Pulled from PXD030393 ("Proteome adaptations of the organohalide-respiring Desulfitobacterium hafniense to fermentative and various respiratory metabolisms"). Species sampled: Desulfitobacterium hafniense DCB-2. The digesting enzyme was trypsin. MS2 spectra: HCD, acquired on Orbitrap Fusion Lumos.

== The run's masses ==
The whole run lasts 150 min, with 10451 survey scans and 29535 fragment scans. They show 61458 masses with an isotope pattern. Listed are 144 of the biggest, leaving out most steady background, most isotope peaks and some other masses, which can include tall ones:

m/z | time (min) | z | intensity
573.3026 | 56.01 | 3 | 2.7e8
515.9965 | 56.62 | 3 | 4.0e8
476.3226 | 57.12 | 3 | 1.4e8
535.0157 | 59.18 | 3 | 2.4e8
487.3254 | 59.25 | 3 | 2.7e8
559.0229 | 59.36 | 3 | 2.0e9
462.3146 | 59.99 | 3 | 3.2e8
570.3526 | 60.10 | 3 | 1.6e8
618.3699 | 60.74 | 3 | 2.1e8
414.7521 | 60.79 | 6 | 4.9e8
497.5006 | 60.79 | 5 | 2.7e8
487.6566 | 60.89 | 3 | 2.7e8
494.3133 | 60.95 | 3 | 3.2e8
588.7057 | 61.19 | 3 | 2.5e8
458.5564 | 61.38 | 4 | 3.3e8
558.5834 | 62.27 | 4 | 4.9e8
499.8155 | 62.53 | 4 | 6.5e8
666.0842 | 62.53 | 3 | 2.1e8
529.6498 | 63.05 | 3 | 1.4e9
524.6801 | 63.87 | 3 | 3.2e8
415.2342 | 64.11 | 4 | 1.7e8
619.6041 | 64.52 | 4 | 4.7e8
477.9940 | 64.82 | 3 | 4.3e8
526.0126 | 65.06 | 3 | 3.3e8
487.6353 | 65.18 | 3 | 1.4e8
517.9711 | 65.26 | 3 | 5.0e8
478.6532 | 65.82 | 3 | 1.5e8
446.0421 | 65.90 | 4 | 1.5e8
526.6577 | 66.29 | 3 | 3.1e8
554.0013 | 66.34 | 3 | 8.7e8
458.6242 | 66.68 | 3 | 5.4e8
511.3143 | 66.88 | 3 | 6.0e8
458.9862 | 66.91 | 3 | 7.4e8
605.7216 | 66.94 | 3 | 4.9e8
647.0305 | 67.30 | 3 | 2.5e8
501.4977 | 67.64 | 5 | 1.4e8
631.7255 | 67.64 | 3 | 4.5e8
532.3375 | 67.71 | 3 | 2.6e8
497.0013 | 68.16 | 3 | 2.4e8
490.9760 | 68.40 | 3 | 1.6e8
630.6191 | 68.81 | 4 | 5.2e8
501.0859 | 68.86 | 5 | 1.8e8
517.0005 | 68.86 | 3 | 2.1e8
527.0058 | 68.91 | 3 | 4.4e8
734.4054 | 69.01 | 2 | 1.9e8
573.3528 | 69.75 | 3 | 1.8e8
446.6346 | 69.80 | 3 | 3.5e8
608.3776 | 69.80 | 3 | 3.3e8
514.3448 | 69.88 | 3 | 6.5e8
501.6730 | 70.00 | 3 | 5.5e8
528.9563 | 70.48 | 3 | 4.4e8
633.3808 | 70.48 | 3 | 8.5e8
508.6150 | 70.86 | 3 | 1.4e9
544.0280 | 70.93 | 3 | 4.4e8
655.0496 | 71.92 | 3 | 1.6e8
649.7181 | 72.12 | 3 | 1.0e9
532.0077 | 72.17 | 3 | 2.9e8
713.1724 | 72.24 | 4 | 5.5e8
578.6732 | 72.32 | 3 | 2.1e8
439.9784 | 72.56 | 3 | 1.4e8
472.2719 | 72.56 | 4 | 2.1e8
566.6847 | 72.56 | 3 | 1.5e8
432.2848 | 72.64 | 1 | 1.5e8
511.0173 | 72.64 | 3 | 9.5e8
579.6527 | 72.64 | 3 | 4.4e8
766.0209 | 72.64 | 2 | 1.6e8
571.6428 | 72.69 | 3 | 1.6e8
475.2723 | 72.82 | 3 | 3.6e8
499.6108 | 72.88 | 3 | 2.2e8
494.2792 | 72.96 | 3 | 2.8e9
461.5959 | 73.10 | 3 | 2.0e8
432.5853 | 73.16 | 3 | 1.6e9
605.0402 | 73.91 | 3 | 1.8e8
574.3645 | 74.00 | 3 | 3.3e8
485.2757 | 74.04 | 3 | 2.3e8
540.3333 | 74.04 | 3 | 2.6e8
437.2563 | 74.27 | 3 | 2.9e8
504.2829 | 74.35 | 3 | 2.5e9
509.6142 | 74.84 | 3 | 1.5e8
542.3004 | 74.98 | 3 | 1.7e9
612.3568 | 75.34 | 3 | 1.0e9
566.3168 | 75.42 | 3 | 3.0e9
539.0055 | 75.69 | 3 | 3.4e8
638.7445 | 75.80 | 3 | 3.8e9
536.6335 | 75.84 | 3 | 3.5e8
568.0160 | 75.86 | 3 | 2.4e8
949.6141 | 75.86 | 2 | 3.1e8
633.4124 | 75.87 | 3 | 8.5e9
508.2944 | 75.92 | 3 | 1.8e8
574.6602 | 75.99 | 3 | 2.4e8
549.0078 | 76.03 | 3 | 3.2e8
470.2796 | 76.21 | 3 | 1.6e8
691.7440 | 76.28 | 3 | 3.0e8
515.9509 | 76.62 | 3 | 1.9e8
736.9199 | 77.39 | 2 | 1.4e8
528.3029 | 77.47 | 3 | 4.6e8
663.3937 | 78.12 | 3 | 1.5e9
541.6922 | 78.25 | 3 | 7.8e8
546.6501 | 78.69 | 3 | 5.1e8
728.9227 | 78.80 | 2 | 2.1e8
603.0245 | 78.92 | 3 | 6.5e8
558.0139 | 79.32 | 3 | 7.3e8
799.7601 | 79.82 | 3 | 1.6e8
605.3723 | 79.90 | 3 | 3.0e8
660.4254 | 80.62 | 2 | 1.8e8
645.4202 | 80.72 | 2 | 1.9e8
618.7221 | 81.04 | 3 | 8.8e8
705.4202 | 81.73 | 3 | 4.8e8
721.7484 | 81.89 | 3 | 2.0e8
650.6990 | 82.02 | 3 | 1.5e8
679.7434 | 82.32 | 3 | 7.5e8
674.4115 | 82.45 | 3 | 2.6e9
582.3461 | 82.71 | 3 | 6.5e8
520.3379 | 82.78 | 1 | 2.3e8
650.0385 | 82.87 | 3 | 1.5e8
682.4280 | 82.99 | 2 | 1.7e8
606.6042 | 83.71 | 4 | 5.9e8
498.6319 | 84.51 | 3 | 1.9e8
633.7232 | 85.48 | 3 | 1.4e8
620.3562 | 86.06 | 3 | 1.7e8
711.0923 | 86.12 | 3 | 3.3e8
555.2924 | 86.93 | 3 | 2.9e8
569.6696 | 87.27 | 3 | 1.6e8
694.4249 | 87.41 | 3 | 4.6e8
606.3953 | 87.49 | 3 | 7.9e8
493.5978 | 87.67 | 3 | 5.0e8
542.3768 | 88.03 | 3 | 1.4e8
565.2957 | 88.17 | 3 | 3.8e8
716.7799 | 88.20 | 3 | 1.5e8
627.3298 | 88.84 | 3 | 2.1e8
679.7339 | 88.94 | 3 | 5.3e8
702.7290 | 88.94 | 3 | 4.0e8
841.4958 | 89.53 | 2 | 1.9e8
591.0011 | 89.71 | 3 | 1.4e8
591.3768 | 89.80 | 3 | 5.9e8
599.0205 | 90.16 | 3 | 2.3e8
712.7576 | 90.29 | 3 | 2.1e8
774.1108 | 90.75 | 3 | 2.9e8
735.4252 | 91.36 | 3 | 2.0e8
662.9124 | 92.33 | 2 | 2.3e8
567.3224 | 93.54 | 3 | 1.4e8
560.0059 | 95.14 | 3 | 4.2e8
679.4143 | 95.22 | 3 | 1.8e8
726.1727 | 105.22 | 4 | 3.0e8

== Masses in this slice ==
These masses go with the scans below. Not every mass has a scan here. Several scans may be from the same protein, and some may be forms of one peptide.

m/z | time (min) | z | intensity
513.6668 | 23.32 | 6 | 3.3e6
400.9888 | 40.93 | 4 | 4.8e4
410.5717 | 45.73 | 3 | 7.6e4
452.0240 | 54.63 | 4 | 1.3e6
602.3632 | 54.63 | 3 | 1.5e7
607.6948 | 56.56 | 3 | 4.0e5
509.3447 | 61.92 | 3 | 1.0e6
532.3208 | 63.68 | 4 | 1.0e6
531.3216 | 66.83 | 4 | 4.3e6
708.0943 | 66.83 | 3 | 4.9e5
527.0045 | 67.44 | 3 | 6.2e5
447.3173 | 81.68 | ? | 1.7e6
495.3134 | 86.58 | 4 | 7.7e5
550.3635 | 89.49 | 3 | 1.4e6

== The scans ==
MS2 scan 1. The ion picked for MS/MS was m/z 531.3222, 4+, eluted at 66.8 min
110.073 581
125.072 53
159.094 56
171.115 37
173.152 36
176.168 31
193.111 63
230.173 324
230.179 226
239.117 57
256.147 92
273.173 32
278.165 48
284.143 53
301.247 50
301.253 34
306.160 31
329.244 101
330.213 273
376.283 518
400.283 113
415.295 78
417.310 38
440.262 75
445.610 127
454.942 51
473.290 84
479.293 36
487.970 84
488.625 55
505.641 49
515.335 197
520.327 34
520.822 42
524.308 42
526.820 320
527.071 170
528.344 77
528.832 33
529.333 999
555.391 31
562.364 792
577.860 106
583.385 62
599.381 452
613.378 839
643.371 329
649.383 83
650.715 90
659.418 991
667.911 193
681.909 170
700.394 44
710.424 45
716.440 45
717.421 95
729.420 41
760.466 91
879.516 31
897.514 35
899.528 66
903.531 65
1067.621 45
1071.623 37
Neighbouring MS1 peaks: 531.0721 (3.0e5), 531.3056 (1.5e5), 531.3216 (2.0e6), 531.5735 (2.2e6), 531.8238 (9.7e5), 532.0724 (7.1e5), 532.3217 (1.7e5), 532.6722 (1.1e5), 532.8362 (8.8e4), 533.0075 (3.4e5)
Explained peaks: 110.073 (immonium H), 159.094 (immonium W), 230.173 (whole tag), 239.117 (internal-HT), 256.147 (internal-PW-CO), 273.173 (y2-NH3++), 284.143 (internal-PW), 301.247 (a1), 306.160 (internal-PAH), 329.244 (b1), 330.213 (y3++), 376.283 (y1), 400.283 (b2), 415.295 (internal-GK[TMT6plex]), 440.262 (y5-H2O++), 454.942 (b9+++), 488.625 (b10+++), 520.327 (b6-H2O++), 520.822 (b6-NH3++), 524.308 (y7-H2O++), 526.820 (p-H2O++++), 527.071 (p-NH3++++), 528.344 (b3), 529.333 (b6++), 562.364 (y2), 577.860 (b7++), 583.385 (internal-GK[TMT6plex]PA), 613.378 (b8++), 643.371 (b4), 659.418 (y3), 681.909 (b9++), 700.394 (b5), 760.466 (y4), 879.516 (y5-H2O)
Best match: [TMT6plex]-VAQDGK[TMT6plex]PAHTPWK[TMT6plex] (confidence 99%)
Source protein: Bifunctional purine biosynthesis protein PurH (purH, B8FP05)

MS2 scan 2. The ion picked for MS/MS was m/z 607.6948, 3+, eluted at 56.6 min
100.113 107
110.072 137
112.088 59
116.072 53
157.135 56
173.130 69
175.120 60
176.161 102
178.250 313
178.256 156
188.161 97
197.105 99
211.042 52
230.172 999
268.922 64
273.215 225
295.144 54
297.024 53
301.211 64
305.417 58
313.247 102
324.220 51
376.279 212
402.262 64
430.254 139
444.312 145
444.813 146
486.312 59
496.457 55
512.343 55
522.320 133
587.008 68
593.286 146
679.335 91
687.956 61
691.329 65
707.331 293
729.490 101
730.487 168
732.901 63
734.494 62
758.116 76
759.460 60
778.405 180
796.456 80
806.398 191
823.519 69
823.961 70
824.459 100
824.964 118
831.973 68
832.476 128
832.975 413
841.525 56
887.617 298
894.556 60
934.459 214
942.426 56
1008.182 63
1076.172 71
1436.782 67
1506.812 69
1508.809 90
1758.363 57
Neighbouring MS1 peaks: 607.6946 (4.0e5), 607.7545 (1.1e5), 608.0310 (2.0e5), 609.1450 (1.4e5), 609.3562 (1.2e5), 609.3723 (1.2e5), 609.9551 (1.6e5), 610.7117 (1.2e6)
Explained peaks: 230.172 (whole tag), 273.215 (a1), 301.211 (b1), 376.279 (y1), 402.262 (a2), 430.254 (b2), 444.312 (y4++), 444.813 (y4++ M+1), 512.343 (internal-PGK[TMT6plex]), 593.286 (b3), 679.335 (a4), 707.331 (b4), 778.405 (a5), 806.398 (b5), 887.617 (y4), 934.459 (b6)
Best match: [TMT6plex]-AEM[Dioxidation]NVQPGK[TMT6plex]K[TMT6plex] (confidence 90%)
Source protein: Valine--tRNA ligase (valS, B8FVG4)

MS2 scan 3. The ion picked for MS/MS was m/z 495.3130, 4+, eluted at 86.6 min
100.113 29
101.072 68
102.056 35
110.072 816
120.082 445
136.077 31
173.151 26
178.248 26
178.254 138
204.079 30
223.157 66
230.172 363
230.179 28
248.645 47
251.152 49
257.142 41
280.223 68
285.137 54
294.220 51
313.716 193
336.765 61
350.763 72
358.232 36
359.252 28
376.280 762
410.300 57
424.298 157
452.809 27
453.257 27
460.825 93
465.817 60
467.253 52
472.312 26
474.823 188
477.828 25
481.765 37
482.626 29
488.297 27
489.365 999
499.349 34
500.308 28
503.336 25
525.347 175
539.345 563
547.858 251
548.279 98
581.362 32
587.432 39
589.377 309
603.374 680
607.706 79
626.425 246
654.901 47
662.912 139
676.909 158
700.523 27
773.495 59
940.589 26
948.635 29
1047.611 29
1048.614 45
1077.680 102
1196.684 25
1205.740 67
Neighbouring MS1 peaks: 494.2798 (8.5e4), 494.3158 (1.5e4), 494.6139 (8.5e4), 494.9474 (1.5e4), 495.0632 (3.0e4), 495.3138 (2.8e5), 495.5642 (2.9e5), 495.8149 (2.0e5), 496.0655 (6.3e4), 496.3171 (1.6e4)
Explained peaks: 101.072 (immonium Q), 102.056 (immonium E), 110.072 (immonium H), 120.082 (immonium F), 223.157 (internal-HL-CO), 230.172 (whole tag), 251.152 (internal-HL), 257.142 (internal-FH-CO), 285.137 (internal-FH), 294.220 (b1++), 313.716 (y3++), 350.763 (b2++), 359.252 (y1-NH3), 376.280 (y1), 424.298 (b3++), 465.817 (b4-H2O++), 474.823 (b4++), 489.365 (y2), 539.345 (b5++), 587.432 (b1), 603.374 (b6++), 626.425 (y3), 676.909 (b7++), 700.523 (b2), 773.495 (y4), 948.635 (b4), 1077.680 (b5), 1205.740 (b6)
Best match: [TMT6plex]-K[TMT6plex]IFTEQFHLK[TMT6plex] (confidence 99%)
Source protein: GMP synthase [glutamine-hydrolyzing] (guaA, B8FNW7)

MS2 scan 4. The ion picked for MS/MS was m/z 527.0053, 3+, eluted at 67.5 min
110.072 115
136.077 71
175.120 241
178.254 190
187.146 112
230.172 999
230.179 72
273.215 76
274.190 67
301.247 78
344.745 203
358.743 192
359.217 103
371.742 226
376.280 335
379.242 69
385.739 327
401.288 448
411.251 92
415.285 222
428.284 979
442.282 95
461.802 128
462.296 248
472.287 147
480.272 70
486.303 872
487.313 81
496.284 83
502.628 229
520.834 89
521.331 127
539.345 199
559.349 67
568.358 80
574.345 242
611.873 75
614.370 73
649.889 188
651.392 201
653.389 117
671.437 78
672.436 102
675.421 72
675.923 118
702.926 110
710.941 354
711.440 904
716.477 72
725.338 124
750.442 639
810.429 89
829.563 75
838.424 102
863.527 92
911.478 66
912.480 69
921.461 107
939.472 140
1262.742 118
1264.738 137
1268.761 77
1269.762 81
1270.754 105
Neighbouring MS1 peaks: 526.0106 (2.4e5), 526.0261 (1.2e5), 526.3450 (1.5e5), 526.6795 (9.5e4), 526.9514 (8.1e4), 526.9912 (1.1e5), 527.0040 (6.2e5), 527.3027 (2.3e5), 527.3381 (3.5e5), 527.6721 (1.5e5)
Explained peaks: 136.077 (immonium Y), 230.172 (whole tag), 358.743 (b2++), 359.217 (b1), 376.280 (y1), 415.285 (b3++), 520.834 (b5++), 521.331 (p-NH3+++), 539.345 (y2), 653.389 (y3), 716.477 (b2), 750.442 (y4), 829.563 (b3), 863.527 (y5)
Best match: [TMT6plex]-EK[TMT6plex]LPNYK[TMT6plex] (confidence 99%)
Source protein: Protein DltD (Dhaf_0168, B8FZF3)

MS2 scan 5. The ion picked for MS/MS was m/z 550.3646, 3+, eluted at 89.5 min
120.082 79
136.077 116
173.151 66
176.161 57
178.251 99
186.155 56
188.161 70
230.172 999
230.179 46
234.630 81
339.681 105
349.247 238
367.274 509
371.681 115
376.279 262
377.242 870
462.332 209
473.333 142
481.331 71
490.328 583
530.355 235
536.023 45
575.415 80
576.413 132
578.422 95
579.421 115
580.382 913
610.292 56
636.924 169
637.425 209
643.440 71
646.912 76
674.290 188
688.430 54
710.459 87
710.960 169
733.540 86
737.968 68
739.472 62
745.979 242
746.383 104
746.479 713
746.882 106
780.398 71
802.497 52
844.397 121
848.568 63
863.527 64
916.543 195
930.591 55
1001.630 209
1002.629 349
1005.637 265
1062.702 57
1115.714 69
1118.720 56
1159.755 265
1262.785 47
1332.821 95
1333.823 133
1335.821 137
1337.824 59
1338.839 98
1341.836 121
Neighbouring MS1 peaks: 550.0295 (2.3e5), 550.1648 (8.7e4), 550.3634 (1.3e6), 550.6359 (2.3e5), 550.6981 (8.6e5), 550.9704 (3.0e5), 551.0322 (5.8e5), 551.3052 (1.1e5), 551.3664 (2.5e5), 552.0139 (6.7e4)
Explained peaks: 120.082 (immonium F), 230.172 (whole tag), 349.247 (a1), 367.274 (y2++), 376.279 (y1), 377.242 (b1), 462.332 (a2), 481.331 (y4++), 490.328 (b2), 580.382 (y6++), 636.924 (y7++), 637.425 (y7++ M+1), 688.430 (b4), 733.540 (y2), 848.568 (y3), 916.543 (b6), 1062.702 (y5), 1159.755 (y6)
Best match: [TMT6plex]-FIPTLDK[TMT6plex]K[TMT6plex] (confidence 99%)
Source protein: Cobalt transport protein (Dhaf_3887, B8FSB5)

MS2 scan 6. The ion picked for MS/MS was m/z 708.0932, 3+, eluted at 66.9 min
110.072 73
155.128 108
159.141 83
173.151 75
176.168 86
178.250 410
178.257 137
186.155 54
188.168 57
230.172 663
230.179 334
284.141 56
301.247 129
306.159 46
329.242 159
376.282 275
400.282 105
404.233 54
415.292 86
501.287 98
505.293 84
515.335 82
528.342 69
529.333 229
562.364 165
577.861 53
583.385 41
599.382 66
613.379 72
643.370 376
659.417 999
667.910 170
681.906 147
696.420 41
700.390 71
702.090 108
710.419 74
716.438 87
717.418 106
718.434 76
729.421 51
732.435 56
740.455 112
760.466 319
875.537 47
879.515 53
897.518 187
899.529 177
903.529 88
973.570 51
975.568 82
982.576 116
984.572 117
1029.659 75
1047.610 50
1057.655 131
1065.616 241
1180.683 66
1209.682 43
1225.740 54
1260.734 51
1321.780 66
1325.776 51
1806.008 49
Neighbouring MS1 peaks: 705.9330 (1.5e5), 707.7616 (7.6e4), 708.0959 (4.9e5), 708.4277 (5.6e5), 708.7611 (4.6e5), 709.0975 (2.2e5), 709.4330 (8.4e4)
The same neutral mass as scan 1, at another charge and at about the same time. Recurring here: that scan's b6++, b7++, b8++, b9++, y1, y2, y3 and y4.
Explained peaks: 110.072 (immonium H), 230.172 (whole tag), 284.141 (internal-PW), 301.247 (a1), 306.159 (internal-PAH), 329.242 (b1), 376.282 (y1), 400.282 (b2), 415.292 (internal-GK[TMT6plex]), 528.342 (b3), 529.333 (b6++), 562.364 (y2), 577.861 (b7++), 583.385 (internal-GK[TMT6plex]PA), 613.379 (b8++), 643.370 (b4), 659.417 (y3), 681.906 (b9++), 700.390 (b5), 702.090 (p-H2O+++), 732.435 (b10++), 740.455 (y9++), 760.466 (y4), 879.515 (y5-H2O), 897.518 (y5), 1029.659 (a6), 1047.610 (y7-H2O), 1057.655 (b6), 1065.616 (y7), 1225.740 (b8)
Best match: [TMT6plex]-VAQDGK[TMT6plex]PAHTPWK[TMT6plex] (confidence 99%)
Source protein: Bifunctional purine biosynthesis protein PurH (purH, B8FP05)

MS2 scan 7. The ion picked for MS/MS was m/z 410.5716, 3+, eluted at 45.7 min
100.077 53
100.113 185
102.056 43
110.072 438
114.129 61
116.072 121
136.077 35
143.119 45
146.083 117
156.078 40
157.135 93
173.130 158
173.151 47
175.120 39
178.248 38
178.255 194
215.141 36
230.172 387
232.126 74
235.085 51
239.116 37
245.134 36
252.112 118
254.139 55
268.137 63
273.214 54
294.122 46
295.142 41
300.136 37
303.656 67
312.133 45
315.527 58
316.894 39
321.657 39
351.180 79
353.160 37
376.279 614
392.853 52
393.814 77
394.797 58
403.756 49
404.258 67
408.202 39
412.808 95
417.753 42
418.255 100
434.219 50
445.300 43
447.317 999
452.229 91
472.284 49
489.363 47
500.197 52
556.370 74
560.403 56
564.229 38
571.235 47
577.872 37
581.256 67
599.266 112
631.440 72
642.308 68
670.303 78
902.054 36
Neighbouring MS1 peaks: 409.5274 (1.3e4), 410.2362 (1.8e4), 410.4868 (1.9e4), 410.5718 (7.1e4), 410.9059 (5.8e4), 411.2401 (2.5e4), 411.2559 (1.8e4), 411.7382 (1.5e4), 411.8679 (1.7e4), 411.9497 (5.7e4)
Explained peaks: 110.072 (immonium H), 230.172 (whole tag), 239.116 (internal-HT), 252.112 (internal-NH), 300.136 (b5++), 351.180 (b3), 353.160 (internal-NHT), 376.279 (y1), 434.219 (b4-H2O), 447.317 (y2), 452.229 (b4), 500.197 (internal-NHTM[Oxidation]), 560.403 (y3), 581.256 (b5-H2O), 599.266 (b5), 631.440 (y4), 642.308 (a6), 670.303 (b6)
Best match: VNHTM[Oxidation]ALAK[TMT6plex] (confidence 99%)
Source protein: C_GCAxxG_C_C family protein (Dhaf_1199, B8G142)

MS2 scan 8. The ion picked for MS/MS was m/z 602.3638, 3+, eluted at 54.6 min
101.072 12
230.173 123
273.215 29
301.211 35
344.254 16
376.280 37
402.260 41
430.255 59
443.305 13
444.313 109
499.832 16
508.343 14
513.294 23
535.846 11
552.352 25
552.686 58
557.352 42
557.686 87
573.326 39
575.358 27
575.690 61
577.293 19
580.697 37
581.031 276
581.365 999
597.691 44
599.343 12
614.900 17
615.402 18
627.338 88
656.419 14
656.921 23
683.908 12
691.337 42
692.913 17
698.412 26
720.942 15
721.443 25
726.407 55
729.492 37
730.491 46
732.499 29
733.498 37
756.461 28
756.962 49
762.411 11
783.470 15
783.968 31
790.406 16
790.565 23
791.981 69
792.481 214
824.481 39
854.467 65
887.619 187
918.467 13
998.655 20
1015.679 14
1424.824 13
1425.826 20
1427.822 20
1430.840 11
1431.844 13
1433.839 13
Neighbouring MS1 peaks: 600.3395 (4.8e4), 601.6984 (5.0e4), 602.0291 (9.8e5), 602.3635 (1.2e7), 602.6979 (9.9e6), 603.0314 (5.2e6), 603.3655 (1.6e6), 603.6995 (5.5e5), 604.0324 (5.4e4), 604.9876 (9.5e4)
Relative to scan 2, this peptide measures about 15.99 Da lighter. Recurring here: that scan's b1, b2, y1, y4 and y4++. Moved by the same mass: that scan's b3 to 577.293, b4 to 691.337, b5 to 790.406, b6 to 918.467.
Explained peaks: 101.072 (immonium Q), 230.173 (whole tag), 273.215 (a1), 301.211 (b1), 376.280 (y1), 402.260 (a2), 430.255 (b2), 444.313 (y4++), 499.832 (y5-NH3++), 508.343 (y5++), 513.294 (b3-CH4SO), 577.293 (b3), 581.031 (p-CH4SO+++), 614.900 (y7++), 615.402 (y7++ M+1), 627.338 (b4-CH4SO), 691.337 (b4), 726.407 (b5-CH4SO), 762.411 (a5), 790.406 (b5), 790.565 (y3), 854.467 (b6-CH4SO), 887.619 (y4), 918.467 (b6), 998.655 (y5-NH3), 1015.679 (y5)
Best match: [TMT6plex]-AEM[Oxidation]NVQPGK[TMT6plex]K[TMT6plex] (confidence 99%)
Source protein: Valine--tRNA ligase (valS, B8FVG4)

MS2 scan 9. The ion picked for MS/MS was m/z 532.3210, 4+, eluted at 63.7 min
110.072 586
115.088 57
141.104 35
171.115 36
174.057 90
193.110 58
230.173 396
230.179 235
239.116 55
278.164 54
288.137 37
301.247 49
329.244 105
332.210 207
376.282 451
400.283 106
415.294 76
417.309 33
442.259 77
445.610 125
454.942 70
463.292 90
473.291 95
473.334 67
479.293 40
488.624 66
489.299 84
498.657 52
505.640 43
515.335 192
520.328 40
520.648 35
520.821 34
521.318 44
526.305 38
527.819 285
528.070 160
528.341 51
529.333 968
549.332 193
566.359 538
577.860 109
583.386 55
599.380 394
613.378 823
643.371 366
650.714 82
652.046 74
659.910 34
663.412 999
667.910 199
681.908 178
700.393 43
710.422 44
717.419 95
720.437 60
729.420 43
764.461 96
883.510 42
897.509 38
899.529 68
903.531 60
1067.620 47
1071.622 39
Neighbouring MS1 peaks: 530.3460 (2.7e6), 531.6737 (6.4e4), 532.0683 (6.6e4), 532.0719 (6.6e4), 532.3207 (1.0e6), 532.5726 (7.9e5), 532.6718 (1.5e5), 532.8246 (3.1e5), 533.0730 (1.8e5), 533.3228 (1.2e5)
Compared with scan 1, the neutral mass is about 4.00 Da heavier. Recurring here: that scan's b5, b6++, b7++, b8++, b9++, b9+++, b10+++ and y1. Moved by the same mass, divided by the ion's charge: that scan's y2 to 566.359, y3 to 663.412, y3++ to 332.210, y4 to 764.461.
Explained peaks: 110.072 (immonium H), 230.173 (whole tag), 239.116 (internal-HT), 288.137 (internal-PW[Trp->Kynurenin]), 301.247 (a1), 329.244 (b1), 332.210 (y3++), 376.282 (y1), 400.283 (b2), 415.294 (internal-GK[TMT6plex]), 442.259 (y5-H2O++), 454.942 (b9+++), 488.624 (b10+++), 520.328 (b6-H2O++), 520.821 (b6-NH3++), 521.318 (b6-NH3++ M+1), 526.305 (y7-H2O++), 527.819 (p-H2O++++), 528.070 (p-NH3++++), 528.341 (b3), 529.333 (b6++), 549.332 (y2-NH3), 566.359 (y2), 577.860 (b7++), 583.386 (internal-GK[TMT6plex]PA), 613.378 (b8++), 643.371 (b4), 663.412 (y3), 681.908 (b9++), 700.393 (b5), 764.461 (y4), 883.510 (y5-H2O)
Best match: [TMT6plex]-VAQDGK[TMT6plex]PAHTPW[Trp->Kynurenin]K[TMT6plex] (confidence 90%)
Source protein: Bifunctional purine biosynthesis protein PurH (purH, B8FP05)

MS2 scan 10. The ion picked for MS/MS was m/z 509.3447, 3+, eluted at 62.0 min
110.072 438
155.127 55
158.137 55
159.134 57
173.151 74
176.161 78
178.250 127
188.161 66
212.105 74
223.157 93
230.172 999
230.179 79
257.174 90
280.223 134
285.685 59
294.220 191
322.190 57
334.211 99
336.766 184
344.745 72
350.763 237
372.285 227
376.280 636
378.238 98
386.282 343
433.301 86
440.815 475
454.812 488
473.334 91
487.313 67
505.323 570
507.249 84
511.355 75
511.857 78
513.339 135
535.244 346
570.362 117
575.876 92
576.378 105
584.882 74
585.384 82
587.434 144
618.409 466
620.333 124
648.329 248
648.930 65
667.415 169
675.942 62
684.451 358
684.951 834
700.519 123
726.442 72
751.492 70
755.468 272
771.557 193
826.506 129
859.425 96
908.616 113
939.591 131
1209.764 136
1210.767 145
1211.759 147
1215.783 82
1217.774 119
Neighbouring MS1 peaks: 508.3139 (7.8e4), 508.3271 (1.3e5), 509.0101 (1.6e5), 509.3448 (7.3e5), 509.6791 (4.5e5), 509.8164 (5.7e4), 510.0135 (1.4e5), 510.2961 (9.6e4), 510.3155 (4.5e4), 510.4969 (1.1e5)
Explained peaks: 110.072 (immonium H), 230.172 (whole tag), 294.220 (b1++), 322.190 (internal-LAH), 350.763 (b2++), 376.280 (y1), 378.238 (y4++), 386.282 (b3++), 454.812 (b4++), 487.313 (y2-H2O), 505.323 (y2), 511.355 (b5++), 511.857 (b5++ M+1), 575.876 (b6++), 576.378 (b6++ M+1), 587.434 (b1), 618.409 (y3), 700.519 (b2), 755.468 (y4), 771.557 (b3), 826.506 (y5), 908.616 (b4), 939.591 (y6)
Best match: [TMT6plex]-K[TMT6plex]LAHIEK[TMT6plex] (confidence 99%)
Source protein: endopeptidase La (Dhaf_4930, B8G0I8)

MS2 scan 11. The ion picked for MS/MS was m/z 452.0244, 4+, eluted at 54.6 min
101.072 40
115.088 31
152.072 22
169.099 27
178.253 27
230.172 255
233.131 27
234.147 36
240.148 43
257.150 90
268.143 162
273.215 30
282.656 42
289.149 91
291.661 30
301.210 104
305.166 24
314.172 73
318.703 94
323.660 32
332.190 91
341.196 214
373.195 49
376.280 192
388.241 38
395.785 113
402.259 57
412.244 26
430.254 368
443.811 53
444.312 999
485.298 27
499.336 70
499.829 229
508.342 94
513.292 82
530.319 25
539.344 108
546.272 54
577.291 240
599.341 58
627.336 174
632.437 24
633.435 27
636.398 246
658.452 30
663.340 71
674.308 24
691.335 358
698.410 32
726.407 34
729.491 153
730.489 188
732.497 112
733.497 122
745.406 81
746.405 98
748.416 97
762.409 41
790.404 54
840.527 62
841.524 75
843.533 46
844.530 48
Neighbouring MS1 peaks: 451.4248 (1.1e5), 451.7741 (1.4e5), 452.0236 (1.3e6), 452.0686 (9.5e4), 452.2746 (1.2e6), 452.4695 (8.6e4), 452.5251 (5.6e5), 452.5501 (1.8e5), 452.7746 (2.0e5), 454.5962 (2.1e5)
Same neutral mass as scan 8, at another charge and at about the same time. The peaks in common include scan 8's b1, b2, b3, b4, b5, y1, y4++ and y5++.
Explained peaks: 101.072 (immonium Q), 230.172 (whole tag), 273.215 (a1), 301.210 (b1), 376.280 (y1), 395.785 (y3++), 402.259 (a2), 412.244 (b2-H2O), 430.254 (b2), 444.312 (y4++), 499.829 (y5-NH3++), 508.342 (y5++), 513.292 (b3-CH4SO), 577.291 (b3), 627.336 (b4-CH4SO), 663.340 (a4), 674.308 (b4-NH3), 691.335 (b4), 726.407 (b5-CH4SO), 762.409 (a5), 790.404 (b5)
Best match: [TMT6plex]-AEM[Oxidation]NVQPGK[TMT6plex]K[TMT6plex] (confidence 99%)
Source protein: Valine--tRNA ligase (valS, B8FVG4)

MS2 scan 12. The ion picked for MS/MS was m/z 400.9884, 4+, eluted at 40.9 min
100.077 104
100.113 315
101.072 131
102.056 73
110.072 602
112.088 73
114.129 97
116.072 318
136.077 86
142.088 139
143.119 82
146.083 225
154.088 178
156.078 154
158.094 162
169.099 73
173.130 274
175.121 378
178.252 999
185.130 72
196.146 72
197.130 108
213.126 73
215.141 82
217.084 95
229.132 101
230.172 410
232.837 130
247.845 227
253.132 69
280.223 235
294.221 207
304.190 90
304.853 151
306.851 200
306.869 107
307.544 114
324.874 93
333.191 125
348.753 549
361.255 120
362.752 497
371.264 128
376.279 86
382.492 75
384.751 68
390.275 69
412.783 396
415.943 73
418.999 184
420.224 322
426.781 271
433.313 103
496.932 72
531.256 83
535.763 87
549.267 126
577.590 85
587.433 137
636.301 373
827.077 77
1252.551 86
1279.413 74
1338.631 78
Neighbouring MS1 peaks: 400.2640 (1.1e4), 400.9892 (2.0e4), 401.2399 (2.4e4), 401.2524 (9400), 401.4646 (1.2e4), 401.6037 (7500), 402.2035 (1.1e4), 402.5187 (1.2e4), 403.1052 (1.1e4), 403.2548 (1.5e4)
Explained peaks: 101.072 (immonium Q), 102.056 (immonium E), 110.072 (immonium H), 112.088 (immonium R-NH3), 158.094 (y1-NH3), 175.121 (y1), 229.132 (y2-NH3), 230.172 (whole tag), 294.221 (b1++), 333.191 (y3), 362.752 (b2++), 420.224 (y4), 426.781 (b3++), 531.256 (y5-H2O), 549.267 (y5), 587.433 (b1), 636.301 (y6)
Best match: [TMT6plex]-K[TMT6plex]HQISESSAR (confidence 99%)
Source protein: RNA polymerase, sigma-24 subunit, ECF subfamily (Dhaf_2467, B8FU81)

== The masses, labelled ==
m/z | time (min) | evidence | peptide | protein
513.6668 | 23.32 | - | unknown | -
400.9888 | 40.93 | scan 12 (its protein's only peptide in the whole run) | [TMT6plex]-K[TMT6plex]HQISESSAR | RNA polymerase, sigma-24 subunit, ECF subfamily (B8FU81) (rests on one peptide)
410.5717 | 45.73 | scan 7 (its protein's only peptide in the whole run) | VNHTM[Oxidation]ALAK[TMT6plex] | C_GCAxxG_C_C family protein (B8G142) (rests on one peptide)
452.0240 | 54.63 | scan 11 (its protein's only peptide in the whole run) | [TMT6plex]-AEM[Oxidation]NVQPGK[TMT6plex]K[TMT6plex] | valS (rests on one peptide)
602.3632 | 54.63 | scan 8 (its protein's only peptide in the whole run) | [TMT6plex]-AEM[Oxidation]NVQPGK[TMT6plex]K[TMT6plex] | valS (rests on one peptide)
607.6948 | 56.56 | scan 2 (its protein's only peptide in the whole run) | [TMT6plex]-AEM[Dioxidation]NVQPGK[TMT6plex]K[TMT6plex] | valS (rests on one peptide)
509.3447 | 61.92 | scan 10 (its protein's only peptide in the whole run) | [TMT6plex]-K[TMT6plex]LAHIEK[TMT6plex] | endopeptidase La (B8G0I8) (rests on one peptide)
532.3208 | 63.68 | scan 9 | [TMT6plex]-VAQDGK[TMT6plex]PAHTPW[Trp->Kynurenin]K[TMT6plex] | purH
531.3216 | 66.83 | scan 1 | [TMT6plex]-VAQDGK[TMT6plex]PAHTPWK[TMT6plex] | purH
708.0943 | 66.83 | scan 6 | [TMT6plex]-VAQDGK[TMT6plex]PAHTPWK[TMT6plex] | purH
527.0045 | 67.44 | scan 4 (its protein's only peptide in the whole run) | [TMT6plex]-EK[TMT6plex]LPNYK[TMT6plex] | Protein DltD (B8FZF3) (rests on one peptide)
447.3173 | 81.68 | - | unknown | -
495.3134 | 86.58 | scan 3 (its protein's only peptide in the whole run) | [TMT6plex]-K[TMT6plex]IFTEQFHLK[TMT6plex] | guaA (rests on one peptide)
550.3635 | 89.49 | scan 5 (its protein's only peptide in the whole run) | [TMT6plex]-FIPTLDK[TMT6plex]K[TMT6plex] | Cobalt transport protein (B8FSB5) (rests on one peptide)